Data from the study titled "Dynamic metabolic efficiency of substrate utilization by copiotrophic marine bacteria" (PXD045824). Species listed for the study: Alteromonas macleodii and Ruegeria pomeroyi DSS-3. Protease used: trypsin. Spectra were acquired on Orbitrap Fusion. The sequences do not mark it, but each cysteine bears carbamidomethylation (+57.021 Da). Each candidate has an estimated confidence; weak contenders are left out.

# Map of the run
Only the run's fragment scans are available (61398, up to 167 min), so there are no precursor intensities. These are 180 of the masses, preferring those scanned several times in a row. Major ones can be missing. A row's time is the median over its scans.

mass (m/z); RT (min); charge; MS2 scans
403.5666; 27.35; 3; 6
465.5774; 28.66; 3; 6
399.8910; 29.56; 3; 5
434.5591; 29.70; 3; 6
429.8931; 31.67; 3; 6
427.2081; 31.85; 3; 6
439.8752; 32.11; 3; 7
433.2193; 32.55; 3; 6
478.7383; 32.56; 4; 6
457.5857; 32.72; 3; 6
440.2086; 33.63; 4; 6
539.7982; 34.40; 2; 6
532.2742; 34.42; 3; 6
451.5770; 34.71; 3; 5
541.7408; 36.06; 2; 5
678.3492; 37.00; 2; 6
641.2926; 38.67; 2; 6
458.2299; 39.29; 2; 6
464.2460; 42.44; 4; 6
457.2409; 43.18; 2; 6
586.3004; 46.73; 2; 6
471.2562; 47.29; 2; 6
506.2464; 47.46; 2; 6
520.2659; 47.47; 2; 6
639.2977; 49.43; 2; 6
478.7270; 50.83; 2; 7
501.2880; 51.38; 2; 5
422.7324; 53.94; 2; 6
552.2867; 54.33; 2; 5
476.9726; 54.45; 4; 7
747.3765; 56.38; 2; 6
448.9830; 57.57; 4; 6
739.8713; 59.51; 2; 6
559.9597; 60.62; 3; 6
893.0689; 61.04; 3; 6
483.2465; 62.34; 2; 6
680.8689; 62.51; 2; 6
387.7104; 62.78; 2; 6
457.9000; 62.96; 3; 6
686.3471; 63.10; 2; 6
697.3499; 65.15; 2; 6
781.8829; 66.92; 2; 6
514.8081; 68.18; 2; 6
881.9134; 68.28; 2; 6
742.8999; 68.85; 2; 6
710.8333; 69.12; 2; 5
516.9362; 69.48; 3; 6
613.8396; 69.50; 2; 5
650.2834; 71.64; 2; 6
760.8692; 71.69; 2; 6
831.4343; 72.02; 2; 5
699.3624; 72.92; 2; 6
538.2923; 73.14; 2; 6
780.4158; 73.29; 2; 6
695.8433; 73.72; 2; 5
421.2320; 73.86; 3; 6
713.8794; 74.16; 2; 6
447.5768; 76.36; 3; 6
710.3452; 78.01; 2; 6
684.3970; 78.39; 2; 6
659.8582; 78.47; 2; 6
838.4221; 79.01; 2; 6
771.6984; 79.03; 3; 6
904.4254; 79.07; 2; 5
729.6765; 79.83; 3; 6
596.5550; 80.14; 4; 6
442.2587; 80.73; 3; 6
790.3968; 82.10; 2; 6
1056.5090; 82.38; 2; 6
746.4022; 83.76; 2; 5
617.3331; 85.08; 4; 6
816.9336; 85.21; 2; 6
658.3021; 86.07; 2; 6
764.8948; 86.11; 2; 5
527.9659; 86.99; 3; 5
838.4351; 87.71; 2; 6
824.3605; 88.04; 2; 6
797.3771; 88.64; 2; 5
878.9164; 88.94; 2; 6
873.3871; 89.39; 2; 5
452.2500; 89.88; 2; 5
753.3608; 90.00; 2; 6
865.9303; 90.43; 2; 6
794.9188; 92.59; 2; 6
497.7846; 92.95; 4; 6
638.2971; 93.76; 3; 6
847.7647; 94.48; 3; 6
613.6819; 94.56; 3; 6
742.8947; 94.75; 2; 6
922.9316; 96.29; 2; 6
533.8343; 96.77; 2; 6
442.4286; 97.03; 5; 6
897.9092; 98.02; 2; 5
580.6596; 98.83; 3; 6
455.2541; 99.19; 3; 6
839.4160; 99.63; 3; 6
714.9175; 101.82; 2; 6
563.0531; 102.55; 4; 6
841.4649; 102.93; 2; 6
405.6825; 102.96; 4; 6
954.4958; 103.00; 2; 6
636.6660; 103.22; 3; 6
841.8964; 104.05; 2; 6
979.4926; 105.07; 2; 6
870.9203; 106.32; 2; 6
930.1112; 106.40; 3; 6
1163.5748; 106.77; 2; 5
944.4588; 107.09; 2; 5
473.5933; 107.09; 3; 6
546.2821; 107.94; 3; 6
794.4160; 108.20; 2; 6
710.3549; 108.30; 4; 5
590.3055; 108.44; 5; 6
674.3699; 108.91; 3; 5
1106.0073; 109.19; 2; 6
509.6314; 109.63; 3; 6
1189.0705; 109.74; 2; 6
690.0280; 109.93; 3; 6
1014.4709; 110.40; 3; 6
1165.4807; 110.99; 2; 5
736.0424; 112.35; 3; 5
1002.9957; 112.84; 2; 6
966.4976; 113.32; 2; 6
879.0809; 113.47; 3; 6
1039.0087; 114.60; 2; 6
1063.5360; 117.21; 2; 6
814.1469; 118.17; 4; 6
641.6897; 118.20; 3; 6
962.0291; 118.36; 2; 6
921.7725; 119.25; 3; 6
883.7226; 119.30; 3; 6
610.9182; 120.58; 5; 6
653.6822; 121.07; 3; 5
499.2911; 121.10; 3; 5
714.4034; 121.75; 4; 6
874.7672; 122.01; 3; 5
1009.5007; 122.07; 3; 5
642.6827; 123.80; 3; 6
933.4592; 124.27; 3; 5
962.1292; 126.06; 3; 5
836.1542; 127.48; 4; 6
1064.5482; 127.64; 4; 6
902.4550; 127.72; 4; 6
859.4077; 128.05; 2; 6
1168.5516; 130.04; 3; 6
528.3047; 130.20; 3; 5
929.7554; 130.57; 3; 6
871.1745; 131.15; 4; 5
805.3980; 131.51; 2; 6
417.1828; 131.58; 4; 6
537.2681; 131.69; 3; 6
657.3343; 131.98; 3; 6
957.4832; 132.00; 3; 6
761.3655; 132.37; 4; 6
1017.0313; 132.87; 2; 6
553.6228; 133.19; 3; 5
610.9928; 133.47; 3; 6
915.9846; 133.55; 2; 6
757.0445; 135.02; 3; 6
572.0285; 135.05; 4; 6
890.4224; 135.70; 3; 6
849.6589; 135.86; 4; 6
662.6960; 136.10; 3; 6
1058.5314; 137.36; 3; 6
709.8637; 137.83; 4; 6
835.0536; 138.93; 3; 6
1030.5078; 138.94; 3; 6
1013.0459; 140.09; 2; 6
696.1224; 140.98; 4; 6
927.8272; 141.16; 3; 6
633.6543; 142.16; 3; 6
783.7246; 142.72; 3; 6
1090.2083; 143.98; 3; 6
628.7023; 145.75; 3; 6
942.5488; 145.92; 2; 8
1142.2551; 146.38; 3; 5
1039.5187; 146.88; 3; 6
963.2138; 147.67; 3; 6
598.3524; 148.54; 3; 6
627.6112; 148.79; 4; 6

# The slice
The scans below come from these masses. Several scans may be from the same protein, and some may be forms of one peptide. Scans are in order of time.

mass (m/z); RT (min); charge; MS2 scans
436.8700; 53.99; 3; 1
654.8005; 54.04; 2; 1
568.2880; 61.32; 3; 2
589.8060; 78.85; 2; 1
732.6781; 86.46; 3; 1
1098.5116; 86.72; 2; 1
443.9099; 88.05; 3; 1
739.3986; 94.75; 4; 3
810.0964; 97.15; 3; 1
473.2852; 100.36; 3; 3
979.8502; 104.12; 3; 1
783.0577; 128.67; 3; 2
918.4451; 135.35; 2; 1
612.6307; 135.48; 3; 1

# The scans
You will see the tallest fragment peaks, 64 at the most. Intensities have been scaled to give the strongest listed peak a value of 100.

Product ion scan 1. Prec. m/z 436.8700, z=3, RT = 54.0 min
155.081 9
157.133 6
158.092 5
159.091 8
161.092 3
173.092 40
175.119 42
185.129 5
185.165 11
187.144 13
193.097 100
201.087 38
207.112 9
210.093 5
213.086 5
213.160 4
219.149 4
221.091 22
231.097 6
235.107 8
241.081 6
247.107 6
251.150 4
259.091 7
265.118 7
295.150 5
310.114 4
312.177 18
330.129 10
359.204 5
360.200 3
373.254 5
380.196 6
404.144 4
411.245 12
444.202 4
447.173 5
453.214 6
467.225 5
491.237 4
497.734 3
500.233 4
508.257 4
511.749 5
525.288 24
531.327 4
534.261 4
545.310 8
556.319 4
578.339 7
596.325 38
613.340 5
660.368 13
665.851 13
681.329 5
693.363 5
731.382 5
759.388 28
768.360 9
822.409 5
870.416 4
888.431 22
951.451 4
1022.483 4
First choice: GYAEEYANVHR
Chance of being right: 0.99
Could also be: none found
Protein: Cysteine desulfurase (sufS, Q5LRV9)
Identified fragments:
  193.097 a2
  175.119 y1
  173.092 internal-AE-28
  596.325 y5
  201.087 internal-AE
  759.388 y6
  525.288 y4
  221.091 b2
  888.431 y7
  312.177 y2
  411.245 y3
  330.129 internal-AEE
  207.112 internal-YA-28
  235.107 internal-YA
  259.091 internal-EE
  380.196 y6^2
  231.097 internal-EE-28
  241.081 internal-EE-18
  158.092 y1-17
  295.150 y2-17
  508.257 y4-17
  500.233 y8-18^2
  870.416 y7-18
Likely also present: HGDHEWGDVVR (3+, m/z 436.20): b3 310.114, y3 373.254, b4 447.173, y6 731.382

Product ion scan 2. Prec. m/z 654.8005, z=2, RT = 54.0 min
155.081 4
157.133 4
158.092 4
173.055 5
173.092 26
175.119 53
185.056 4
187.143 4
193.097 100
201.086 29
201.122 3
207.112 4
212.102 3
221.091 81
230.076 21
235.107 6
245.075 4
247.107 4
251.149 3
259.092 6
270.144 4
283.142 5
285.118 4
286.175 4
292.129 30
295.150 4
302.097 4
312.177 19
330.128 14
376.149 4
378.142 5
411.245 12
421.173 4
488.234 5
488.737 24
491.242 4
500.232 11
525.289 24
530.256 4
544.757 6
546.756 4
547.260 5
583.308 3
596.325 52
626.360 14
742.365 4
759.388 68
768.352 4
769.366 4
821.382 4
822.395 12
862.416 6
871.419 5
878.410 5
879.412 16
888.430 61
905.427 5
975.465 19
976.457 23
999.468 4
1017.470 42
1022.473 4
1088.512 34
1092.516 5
Same neutral mass as scan 1, in a different charge state and at about the same time. Recurring here: that scan's b2, y1, y2, y3, y4, y5, y6 and y7.
First choice: GYAEEYANVHR
Chance of being right: 0.99
Could also be: none found
Protein: Cysteine desulfurase (sufS, Q5LRV9)
Identified fragments:
  193.097 a2
  221.091 b2
  759.388 y6
  888.430 y7
  175.119 y1
  596.325 y5
  1017.470 y8
  1088.512 y9
  292.129 b3
  201.086 internal-AE
  173.092 internal-AE-28
  525.289 y4
  312.177 y2
  330.128 internal-AEE
  411.245 y3
  500.232 y8-18^2
  259.092 internal-EE
  235.107 internal-YA
  544.757 y9^2
  999.468 y8-18
  421.173 b4
  207.112 internal-YA-28
  158.092 y1-17
  742.365 y6-17
  295.150 y2-17

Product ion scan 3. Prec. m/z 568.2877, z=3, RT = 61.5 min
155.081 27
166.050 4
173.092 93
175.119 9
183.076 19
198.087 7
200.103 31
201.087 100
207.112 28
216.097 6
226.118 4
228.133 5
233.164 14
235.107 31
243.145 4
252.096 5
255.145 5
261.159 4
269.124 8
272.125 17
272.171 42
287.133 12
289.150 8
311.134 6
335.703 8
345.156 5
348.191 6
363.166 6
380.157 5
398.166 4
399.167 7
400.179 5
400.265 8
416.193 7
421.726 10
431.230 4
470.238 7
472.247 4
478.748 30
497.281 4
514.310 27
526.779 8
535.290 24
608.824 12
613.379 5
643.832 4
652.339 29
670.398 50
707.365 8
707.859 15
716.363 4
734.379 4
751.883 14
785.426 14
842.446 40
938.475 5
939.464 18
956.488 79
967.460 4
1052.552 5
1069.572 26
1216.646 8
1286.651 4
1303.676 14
First choice: AEAQSFINGDGVNKPR
Chance of being right: 0.99
Could also be: none found
Protein: Major capsid protein, HK97 family (SPO2261, Q5LR69)
Identified fragments:
  201.087 b2
  173.092 a2
  956.488 y9
  670.398 y6
  272.171 y2
  842.446 y8
  235.107 internal-SF
  200.103 internal-AQ
  478.748 y9^2
  652.339 y12^2
  207.112 internal-SF-28
  514.310 y4
  1069.572 y10
  535.290 y10^2
  183.076 b2-18
  939.464 y9-17
  272.125 b3
  707.859 y13-17^2
  751.883 y14^2
  233.164 internal-FI-28
  1303.676 y12
  785.426 y7
  608.824 y11^2
  287.133 internal-AQS
  421.726 y8^2
  175.119 y1
  269.124 internal-AQS-18
  707.365 y13-18^2
  526.779 y10-17^2
  400.265 y3
  335.703 y6^2
  1216.646 y11
  470.238 y9-17^2
  198.087 internal-QS-18
  348.191 internal-SFI
  216.097 internal-QS
  363.166 internal-QSF
  345.156 internal-QSF-18
  228.133 internal-IN
  613.379 y5
  1052.552 y10-17
  400.179 b4
  255.145 y2-17
  938.475 y9-18
  643.832 y12-17^2
  497.281 y4-17
  243.145 internal-NK
  716.363 y13^2
  261.159 internal-FI
  1286.651 y12-17

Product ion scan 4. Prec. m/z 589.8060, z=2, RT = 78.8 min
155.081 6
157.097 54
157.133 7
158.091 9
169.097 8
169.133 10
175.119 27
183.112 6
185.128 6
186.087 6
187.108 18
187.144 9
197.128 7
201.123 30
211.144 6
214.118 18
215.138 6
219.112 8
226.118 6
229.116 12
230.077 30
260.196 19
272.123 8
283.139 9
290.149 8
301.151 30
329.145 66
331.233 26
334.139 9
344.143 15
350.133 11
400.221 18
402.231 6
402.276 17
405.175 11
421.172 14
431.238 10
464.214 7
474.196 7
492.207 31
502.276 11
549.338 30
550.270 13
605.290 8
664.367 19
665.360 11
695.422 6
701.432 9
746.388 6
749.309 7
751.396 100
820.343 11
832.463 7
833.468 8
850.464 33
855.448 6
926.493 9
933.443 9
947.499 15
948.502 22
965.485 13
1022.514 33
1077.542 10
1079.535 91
First choice: VGGDVSDFAAIK
Chance of being right: 0.99
Could also be: none found
Protein: Major capsid protein, HK97 family (SPO2261, Q5LR69)
Identified fragments:
  751.396 y7
  1079.535 y11
  329.145 b4
  157.097 b2
  850.464 y8
  1022.514 y10
  301.151 a4
  230.077 internal-GGD
  549.338 y5
  331.233 y3
  260.196 y2
  664.367 y6
  214.118 b3
  187.108 internal-VS
  421.172 internal-SDFA
  965.485 y9
  350.133 internal-SDF
  405.175 internal-DFAA
  334.139 internal-DFA
  169.097 internal-VS-18
  290.149 internal-FAA
  272.123 internal-GDV
  219.112 internal-FA
  157.133 internal-AI-28
  185.128 internal-AI

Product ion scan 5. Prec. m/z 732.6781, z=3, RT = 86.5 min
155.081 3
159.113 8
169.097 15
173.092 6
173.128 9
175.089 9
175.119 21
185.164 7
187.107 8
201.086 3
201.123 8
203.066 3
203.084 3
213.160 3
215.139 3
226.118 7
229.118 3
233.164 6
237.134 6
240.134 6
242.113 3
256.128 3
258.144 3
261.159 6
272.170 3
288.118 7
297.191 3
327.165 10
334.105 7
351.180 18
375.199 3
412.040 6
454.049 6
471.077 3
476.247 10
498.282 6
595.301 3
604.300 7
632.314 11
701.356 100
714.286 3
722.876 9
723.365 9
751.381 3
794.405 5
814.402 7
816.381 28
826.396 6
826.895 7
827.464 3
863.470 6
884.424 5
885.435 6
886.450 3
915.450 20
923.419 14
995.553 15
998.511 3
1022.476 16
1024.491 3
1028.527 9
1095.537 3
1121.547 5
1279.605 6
First choice: AMSTAINSDGGYLVDPQTAER
Chance of being right: 0.90
Could also be: none found
Protein: Major capsid protein, HK97 family (SPO2261, Q5LR69)
Identified fragments:
  701.356 y6
  816.381 y7
  175.119 y1
  915.450 y8
  351.180 y6^2
  476.247 y4
  327.165 internal-PQT
  1028.527 y9
  175.089 a2
  604.300 y5
  185.164 internal-LV-28
  226.118 internal-PQ
  173.092 internal-TA
  213.160 internal-LV
  203.066 internal-SD
  203.084 b2
  201.086 internal-AE
  155.081 internal-TA-18
  375.199 y3

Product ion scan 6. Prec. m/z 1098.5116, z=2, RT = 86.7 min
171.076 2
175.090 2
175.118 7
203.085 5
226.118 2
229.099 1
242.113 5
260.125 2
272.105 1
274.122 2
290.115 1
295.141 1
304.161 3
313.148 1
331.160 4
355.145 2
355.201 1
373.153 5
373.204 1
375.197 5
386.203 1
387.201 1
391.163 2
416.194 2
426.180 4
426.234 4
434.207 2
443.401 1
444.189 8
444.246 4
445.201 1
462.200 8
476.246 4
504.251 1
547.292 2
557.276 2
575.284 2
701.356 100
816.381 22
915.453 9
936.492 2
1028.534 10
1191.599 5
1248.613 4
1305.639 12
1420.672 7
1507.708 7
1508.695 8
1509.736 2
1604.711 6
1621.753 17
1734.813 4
The same neutral mass as scan 5, at another charge and at about the same time. Shared peaks include that scan's b2, y1, y3, y4, y6, y7, y8 and y9.
First choice: AMSTAINSDGGYLVDPQTAER
Chance of being right: 0.99
Could also be: none found
Protein: Major capsid protein, HK97 family (SPO2261, Q5LR69)
Identified fragments:
  701.356 y6
  816.381 y7
  1621.753 y15
  1305.639 y12
  1028.534 y9
  915.453 y8
  462.200 b5
  444.189 b5-18
  175.118 y1
  1420.672 y13
  1507.708 y14
  1604.711 y15-17
  203.085 b2
  373.153 b4-18
  375.197 y3
  1191.599 y10
  242.113 internal-STA-18
  476.246 y4
  1734.813 y16
  1248.613 y11
  304.161 y2
  175.090 a2
  260.125 internal-STA
  575.284 b6
  391.163 b4
  434.207 a5
  547.292 a6
  226.118 internal-PQ
  557.276 b6-18
  290.115 b3
  272.105 b3-18
  386.203 internal-AINS
  373.204 internal-STAI

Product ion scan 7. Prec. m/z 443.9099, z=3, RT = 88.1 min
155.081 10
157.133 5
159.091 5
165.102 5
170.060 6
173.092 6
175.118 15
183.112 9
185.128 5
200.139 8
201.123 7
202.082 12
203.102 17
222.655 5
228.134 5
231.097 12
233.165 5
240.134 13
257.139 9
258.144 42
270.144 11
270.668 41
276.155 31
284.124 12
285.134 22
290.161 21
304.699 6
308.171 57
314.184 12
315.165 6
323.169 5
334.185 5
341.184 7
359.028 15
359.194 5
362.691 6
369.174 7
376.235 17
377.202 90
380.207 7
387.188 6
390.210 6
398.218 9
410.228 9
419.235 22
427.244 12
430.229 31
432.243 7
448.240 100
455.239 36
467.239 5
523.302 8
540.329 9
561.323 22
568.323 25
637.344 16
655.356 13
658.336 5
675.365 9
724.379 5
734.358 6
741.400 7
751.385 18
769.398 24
First choice: GLHFLSNLATEK
Chance of being right: 0.99
Could also be: none found
Protein: Cysteine desulfurase (sufS, Q5LRV9)
Identified fragments:
  448.240 y4
  377.202 y3
  308.171 b3
  258.144 y2-18
  455.239 b4
  276.155 y2
  430.229 y4-18
  568.323 b5
  769.398 b7
  561.323 y5
  285.134 internal-HF
  290.161 b3-18
  751.385 b7-18
  203.102 internal-TE-28
  637.344 b6-18
  655.356 b6
  231.097 internal-TE
  427.244 a4
  202.082 internal-SN
  155.081 internal-AT-18
  398.218 internal-LHF
  257.139 internal-HF-28
  675.365 y6
  540.329 a5
  183.112 internal-LS-18
  200.139 internal-NL-28
  201.123 internal-LS
  741.400 a7
  315.165 internal-LSN
  173.092 internal-AT
  185.128 internal-LA
  359.194 y3-18
  157.133 internal-LA-28
  228.134 internal-NL
  658.336 y6-17

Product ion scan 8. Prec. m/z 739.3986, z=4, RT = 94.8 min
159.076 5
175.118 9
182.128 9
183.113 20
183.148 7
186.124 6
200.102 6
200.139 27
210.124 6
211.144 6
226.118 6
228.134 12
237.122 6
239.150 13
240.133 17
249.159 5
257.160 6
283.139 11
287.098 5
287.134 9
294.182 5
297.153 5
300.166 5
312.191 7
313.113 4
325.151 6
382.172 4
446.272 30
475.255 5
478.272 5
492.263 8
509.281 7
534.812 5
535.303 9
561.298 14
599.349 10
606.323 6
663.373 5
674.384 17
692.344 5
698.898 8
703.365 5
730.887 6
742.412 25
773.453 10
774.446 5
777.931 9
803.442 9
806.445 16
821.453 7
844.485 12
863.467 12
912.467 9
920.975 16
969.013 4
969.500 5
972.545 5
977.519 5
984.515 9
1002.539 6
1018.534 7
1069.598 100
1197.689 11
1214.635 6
First choice: QVNGKPLTYLDNGASAQKPQAVIDAVTR
Chance of being right: 0.99
Could also be: none found
Protein: Cysteine desulfurase (sufS, Q5LRV9)
Identified fragments:
  1069.598 y10
  446.272 y4
  200.139 a2
  742.412 y14^2
  674.384 y6
  806.445 y16^2
  920.975 y18^2
  561.298 y5
  863.467 y17^2
  228.134 b2
  844.485 y8
  1197.689 y11
  599.349 y11^2
  773.453 y7
  777.931 y15^2
  912.467 y18-17^2
  535.303 y10^2
  175.118 y1
  984.515 b9-17
  287.134 internal-SAQ
  492.263 b9-18^2
  698.898 y13^2
  509.281 b5-18
  183.148 internal-PL-28
  312.191 internal-PLT
  821.453 b8-17
  211.144 internal-PL
  210.124 b2-18
  1214.635 y23^2
  186.124 internal-GK
  257.160 internal-QK
  226.118 internal-PQ
  606.323 b11-18^2
  200.102 internal-AQ
  325.151 b3-17
  972.545 y9
  287.098 internal-DNG
  300.166 internal-NGK
  475.255 internal-PLTY
  692.344 b13-17^2
  159.076 internal-AS
  294.182 internal-PLT-18
  703.365 internal-PLTYLD
  977.519 y19^2
  297.153 internal-PQA
  663.373 y12^2
  969.013 y19-17^2
  382.172 b4-17

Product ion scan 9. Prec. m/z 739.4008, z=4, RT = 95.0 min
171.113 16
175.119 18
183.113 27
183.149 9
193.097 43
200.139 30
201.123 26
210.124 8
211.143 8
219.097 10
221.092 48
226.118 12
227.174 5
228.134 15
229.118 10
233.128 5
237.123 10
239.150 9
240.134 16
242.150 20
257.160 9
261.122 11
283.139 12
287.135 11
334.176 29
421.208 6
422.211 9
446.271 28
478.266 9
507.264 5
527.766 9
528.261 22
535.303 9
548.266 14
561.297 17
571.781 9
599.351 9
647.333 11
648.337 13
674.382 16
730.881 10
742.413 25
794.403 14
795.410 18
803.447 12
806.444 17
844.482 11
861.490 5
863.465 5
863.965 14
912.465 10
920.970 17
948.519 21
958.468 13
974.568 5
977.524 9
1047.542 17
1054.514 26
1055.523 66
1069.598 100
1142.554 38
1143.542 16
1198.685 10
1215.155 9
Same precursor as scan 8 and at about the same time. Shared peaks include scan 8's y10, y10^2, y11^2, y14^2, y16^2, y17^2, y18^2 and y19^2.
First choice: QVNGKPLTYLDNGASAQKPQAVIDAVTR
Chance of being right: 0.90
Could also be: none found
Protein: Cysteine desulfurase (sufS, Q5LRV9)
Identified fragments:
  1069.598 y10
  200.139 a2
  446.271 y4
  742.413 y14^2
  175.119 y1
  806.444 y16^2
  561.297 y5
  920.970 y18^2
  674.382 y6
  228.134 b2
  844.482 y8
  287.135 internal-SAQ
  912.465 y18-17^2
  599.351 y11^2
  535.303 y10^2
  977.524 y19^2
  478.266 y9-17^2
  210.124 b2-18
  863.465 y17^2
Likely also present: GYLSPYFVTNADK (2+, m/z 737.86): b2 221.092, b3 334.176, b4 421.208, y5 548.266, y6 647.333, y7 794.403, y9 1054.514, b10 1142.554

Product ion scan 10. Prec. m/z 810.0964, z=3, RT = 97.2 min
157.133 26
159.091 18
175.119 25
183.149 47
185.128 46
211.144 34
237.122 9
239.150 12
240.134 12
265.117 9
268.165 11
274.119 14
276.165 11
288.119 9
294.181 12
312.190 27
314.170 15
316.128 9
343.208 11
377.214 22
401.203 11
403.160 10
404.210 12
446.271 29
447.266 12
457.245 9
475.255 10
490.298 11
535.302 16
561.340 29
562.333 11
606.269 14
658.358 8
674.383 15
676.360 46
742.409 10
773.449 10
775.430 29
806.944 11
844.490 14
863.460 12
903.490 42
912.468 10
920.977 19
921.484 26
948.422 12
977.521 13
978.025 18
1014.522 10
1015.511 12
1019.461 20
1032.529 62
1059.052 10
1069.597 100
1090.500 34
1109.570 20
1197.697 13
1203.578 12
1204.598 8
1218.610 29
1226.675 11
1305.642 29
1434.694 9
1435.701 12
Relative to scan 8, this peptide measures about 526.30 Da lighter. Shared peaks include scan 8's y8, y10, y10^2, y11, y14^2, y17^2, y18^2 and y19^2.
First choice: PLTYLDNGASAQKPQAVIDAVTR
Chance of being right: 0.99
Could also be: none found
Protein: Cysteine desulfurase (sufS, Q5LRV9)
Identified fragments:
  1069.597 y10
  183.149 a2
  211.144 b2
  446.271 y4
  312.190 b3
  921.484 y18^2 M+1
  175.119 y1
  1109.570 y21^2
  920.977 y18^2
  978.025 y19^2 M+1
  535.302 y10^2
  674.383 y6
  844.490 y8
  1197.697 y11
  977.521 y19^2
  863.460 y17^2
  294.181 b3-18
  276.165 y2
  1059.052 y20^2
  475.255 b4
  742.409 y14^2
  773.449 y7
  912.468 y18-17^2
  457.245 b4-18

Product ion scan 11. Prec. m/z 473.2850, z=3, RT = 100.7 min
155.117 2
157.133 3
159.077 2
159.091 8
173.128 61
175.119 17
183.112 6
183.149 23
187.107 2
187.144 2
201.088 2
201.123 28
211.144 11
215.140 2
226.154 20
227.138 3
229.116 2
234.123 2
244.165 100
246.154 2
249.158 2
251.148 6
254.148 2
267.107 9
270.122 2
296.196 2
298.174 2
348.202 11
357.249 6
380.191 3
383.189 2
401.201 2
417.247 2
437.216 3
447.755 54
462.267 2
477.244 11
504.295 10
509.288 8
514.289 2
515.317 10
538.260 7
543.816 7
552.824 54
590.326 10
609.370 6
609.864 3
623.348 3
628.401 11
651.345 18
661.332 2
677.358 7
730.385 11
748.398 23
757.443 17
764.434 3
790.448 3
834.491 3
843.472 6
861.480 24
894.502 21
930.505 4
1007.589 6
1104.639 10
First choice: ISIPLHELSALPK
Chance of being right: 0.99
Could also be: none found
Protein: Major capsid protein, HK97 family (SPO2261, Q5LR69)
Identified fragments:
  244.165 y2
  173.128 a2
  552.824 y10^2
  447.755 y8^2
  201.123 b2
  183.149 internal-IP-28
  894.502 y8
  226.154 y2-18
  757.443 y7
  211.144 internal-IP
  348.202 internal-PLH
  477.244 internal-PLHE
  628.401 y6
  504.295 y9^2
  590.326 internal-PLHEL
  1104.639 y10
  515.317 y5
  267.107 internal-HE
  543.816 y10-18^2
  677.358 internal-PLHELS
  1007.589 y9
  357.249 y3
  183.112 b2-18
  251.148 internal-LH
  609.370 y11^2
  380.191 internal-LHE
  790.448 b7
  227.138 y2-17
  296.196 b3-18
  298.174 internal-SIP
  401.201 internal-ELSA
  249.158 y5-18^2
  159.077 internal-SA

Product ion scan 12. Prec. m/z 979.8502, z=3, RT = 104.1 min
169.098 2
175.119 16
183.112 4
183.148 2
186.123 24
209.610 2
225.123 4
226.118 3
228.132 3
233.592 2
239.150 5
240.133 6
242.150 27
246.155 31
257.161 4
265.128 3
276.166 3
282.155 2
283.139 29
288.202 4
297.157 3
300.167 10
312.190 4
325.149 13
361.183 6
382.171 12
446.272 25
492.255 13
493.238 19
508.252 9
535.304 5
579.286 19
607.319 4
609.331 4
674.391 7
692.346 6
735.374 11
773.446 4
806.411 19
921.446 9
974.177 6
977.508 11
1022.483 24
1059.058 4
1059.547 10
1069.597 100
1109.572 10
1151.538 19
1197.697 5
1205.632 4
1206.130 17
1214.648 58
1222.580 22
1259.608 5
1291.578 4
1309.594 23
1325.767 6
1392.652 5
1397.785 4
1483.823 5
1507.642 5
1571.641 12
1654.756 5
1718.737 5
Against scan 8, this peptide measures about 17.04 Da lighter. Recurring here: scan 8's y4, y6, y7, y10, y10^2, y11, y19^2 and y23^2.
First choice: [Gln->pyro-Glu]-QVNGKPLTYLDNGASAQKPQAVIDAVTR
Chance of being right: 0.99
Could also be: none found
Protein: Cysteine desulfurase (sufS, Q5LRV9)
Identified fragments:
  1069.597 y10
  1214.648 y23^2
  446.272 y4
  186.123 internal-GK
  493.238 b5-17
  1206.130 y23-17^2
  175.119 y1
  492.255 b5-18
  325.149 b3
  382.171 b4
  977.508 y19^2
  300.167 internal-NGK
  1109.572 y21^2
  674.391 y6
  974.177 precursor-17^3
  692.346 b13^2
  1325.767 y12
  1197.697 y11
  535.304 y10^2
  1483.823 y14
  312.190 internal-PLT
  257.161 internal-QK
  773.446 y7
  607.319 b6
  1205.632 y23-18^2
  1059.058 y20^2
  183.112 a2
  226.118 internal-PQ
  297.157 a3
  276.166 y2
Likely also present: LQFDM[Oxidation]SAETDAGVAFDAR (2+, m/z 980.44): b2 242.150, y2 246.155, y3 361.183, y4 508.252, y5 579.286, y7 735.374, y8 806.411, y9 921.446, y10 1022.483, y13 1309.594, y16 1718.737

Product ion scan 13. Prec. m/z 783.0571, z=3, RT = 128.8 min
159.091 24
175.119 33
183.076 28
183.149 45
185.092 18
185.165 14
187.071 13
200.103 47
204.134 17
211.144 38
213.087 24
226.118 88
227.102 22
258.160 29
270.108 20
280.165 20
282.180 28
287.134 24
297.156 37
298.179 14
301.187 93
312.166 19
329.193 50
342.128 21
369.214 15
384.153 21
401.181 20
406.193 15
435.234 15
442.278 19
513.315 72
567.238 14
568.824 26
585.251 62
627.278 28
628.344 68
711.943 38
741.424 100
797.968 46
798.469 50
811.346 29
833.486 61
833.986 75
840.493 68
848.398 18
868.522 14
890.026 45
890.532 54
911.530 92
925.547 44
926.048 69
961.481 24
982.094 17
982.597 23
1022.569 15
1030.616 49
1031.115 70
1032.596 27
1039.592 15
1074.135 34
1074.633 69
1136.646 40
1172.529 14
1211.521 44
First choice: WVDPEPDGSLDPQAVLDAIGPR
Chance of being right: 0.99
Could also be: none found
Protein: Cysteine desulfurase (sufS, Q5LRV9)
Identified fragments:
  741.424 y7
  911.530 y9
  513.315 y5
  628.344 y6
  840.493 y8
  585.251 internal-PDGSLD
  329.193 y3
  1211.521 b11
  1136.646 y11
  297.156 internal-PQA
  175.119 y1
  258.160 a2
  627.278 b5
  568.824 y11^2
  159.091 immonium W
  342.128 internal-DPE
  270.108 internal-PDG
  401.181 b3
  442.278 y4
  312.166 y3-17
  1039.592 y10
  1022.569 y10-17

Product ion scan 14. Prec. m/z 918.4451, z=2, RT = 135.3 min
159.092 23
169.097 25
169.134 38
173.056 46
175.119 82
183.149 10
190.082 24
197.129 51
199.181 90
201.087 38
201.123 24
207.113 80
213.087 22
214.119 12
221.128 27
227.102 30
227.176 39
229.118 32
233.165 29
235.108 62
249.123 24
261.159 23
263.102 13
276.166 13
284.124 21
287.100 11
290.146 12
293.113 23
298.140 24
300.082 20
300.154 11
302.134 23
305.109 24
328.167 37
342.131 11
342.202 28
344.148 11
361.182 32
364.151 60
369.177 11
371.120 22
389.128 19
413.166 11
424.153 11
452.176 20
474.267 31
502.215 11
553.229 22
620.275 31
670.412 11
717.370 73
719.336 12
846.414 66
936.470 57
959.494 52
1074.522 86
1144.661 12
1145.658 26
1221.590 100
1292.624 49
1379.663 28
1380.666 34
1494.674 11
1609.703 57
First choice: LLDDSAFDIEGWLADR
Chance of being right: 0.99
Could also be: none found
Protein: Major capsid protein, HK97 family (SPO2261, Q5LR69)
Identified fragments:
  1221.590 y10
  199.181 a2
  1074.522 y9
  175.119 y1
  717.370 y6
  846.414 y7
  1609.703 y14
  959.494 y8
  1292.624 y11
  227.176 b2
  1380.666 y12 M+1
  361.182 y3
  229.118 internal-LD
  474.267 y4
  1379.663 y12
  342.202 b3
  201.123 internal-LD-28
  159.092 immonium W
  389.128 internal-DDSA
  263.102 internal-FD
  290.146 y2
  1494.674 y13
  300.154 internal-IEG
Likely also present: SFEPVMYEVAETFDGN (2+, m/z 917.90): y2 190.082, b2 235.108, y3 305.109, b3 364.151, y4 452.176, y5 553.229

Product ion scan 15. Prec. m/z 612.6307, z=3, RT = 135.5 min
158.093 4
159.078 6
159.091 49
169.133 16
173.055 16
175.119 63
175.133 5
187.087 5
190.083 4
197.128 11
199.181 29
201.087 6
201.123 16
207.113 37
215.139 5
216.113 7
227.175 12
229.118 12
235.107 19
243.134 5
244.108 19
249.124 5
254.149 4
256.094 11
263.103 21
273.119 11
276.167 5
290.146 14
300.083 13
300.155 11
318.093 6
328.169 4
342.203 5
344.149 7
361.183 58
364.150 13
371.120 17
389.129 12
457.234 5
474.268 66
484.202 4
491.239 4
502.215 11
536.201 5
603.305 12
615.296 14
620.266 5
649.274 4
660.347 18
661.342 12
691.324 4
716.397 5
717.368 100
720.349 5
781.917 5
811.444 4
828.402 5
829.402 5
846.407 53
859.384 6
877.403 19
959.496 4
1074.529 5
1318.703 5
Same neutral mass as scan 14, in a different charge state and at about the same time. Shared peaks include scan 14's y1, y2, y3, y4, y6, y7, y8 and y9.
First choice: LLDDSAFDIEGWLADR
Chance of being right: 0.99
Could also be: none found
Protein: Major capsid protein, HK97 family (SPO2261, Q5LR69)
Identified fragments:
  717.368 y6
  474.268 y4
  175.119 y1
  361.183 y3
  846.407 y7
  159.091 immonium W
  199.181 a2
  263.103 internal-FD
  877.403 b8
  235.107 internal-FD-28
  244.108 internal-GW
  660.347 y5
  201.123 internal-LD-28
  290.146 y2
  615.296 b6
  300.083 internal-DDS-18
  389.129 internal-DDSA
  227.175 b2
  229.118 internal-LD
  300.155 internal-IEG
  273.119 y2-17
  344.149 internal-LDD
  216.113 internal-GW-28
  159.078 internal-SA
  318.093 internal-DDS
  859.384 b8-18
  215.139 internal-IE-28
  342.203 b3
  1074.529 y9
  243.134 internal-IE
  829.402 y7-18 M+1
  457.234 b4
  828.402 y7-18
  158.093 y1-17
  959.496 y8

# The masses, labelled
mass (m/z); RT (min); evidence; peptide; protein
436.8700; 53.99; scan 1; GYAEEYANVHR; sufS
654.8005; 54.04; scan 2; GYAEEYANVHR; sufS
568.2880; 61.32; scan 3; AEAQSFINGDGVNKPR; Major capsid protein, HK97 family (Q5LR69)
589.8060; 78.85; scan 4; VGGDVSDFAAIK; Major capsid protein, HK97 family (Q5LR69)
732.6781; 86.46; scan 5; AMSTAINSDGGYLVDPQTAER; Major capsid protein, HK97 family (Q5LR69)
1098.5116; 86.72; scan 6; AMSTAINSDGGYLVDPQTAER; Major capsid protein, HK97 family (Q5LR69)
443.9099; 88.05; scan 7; GLHFLSNLATEK; sufS
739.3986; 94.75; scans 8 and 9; QVNGKPLTYLDNGASAQKPQAVIDAVTR; sufS
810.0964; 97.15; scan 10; PLTYLDNGASAQKPQAVIDAVTR; sufS
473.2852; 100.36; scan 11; ISIPLHELSALPK; Major capsid protein, HK97 family (Q5LR69)
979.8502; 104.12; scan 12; [Gln->pyro-Glu]-QVNGKPLTYLDNGASAQKPQAVIDAVTR; sufS
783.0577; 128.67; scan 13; WVDPEPDGSLDPQAVLDAIGPR; sufS
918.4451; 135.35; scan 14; LLDDSAFDIEGWLADR; Major capsid protein, HK97 family (Q5LR69)
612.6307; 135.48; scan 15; LLDDSAFDIEGWLADR; Major capsid protein, HK97 family (Q5LR69)

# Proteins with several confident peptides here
- Scans 1, 2, 7, 8, 9, 10, 12 and 13: 5 peptides of Cysteine desulfurase (sufS, Q5LRV9). These scans cover residues 17-67 and 142-163 of its 406 residues.
- Scans 3, 4, 5, 6, 11, 14 and 15: 5 peptides of Major capsid protein, HK97 family (SPO2261, Q5LR69). These scans cover residues 99-119, 175-187, 192-207, 215-230 and 374-385 of its 392 residues.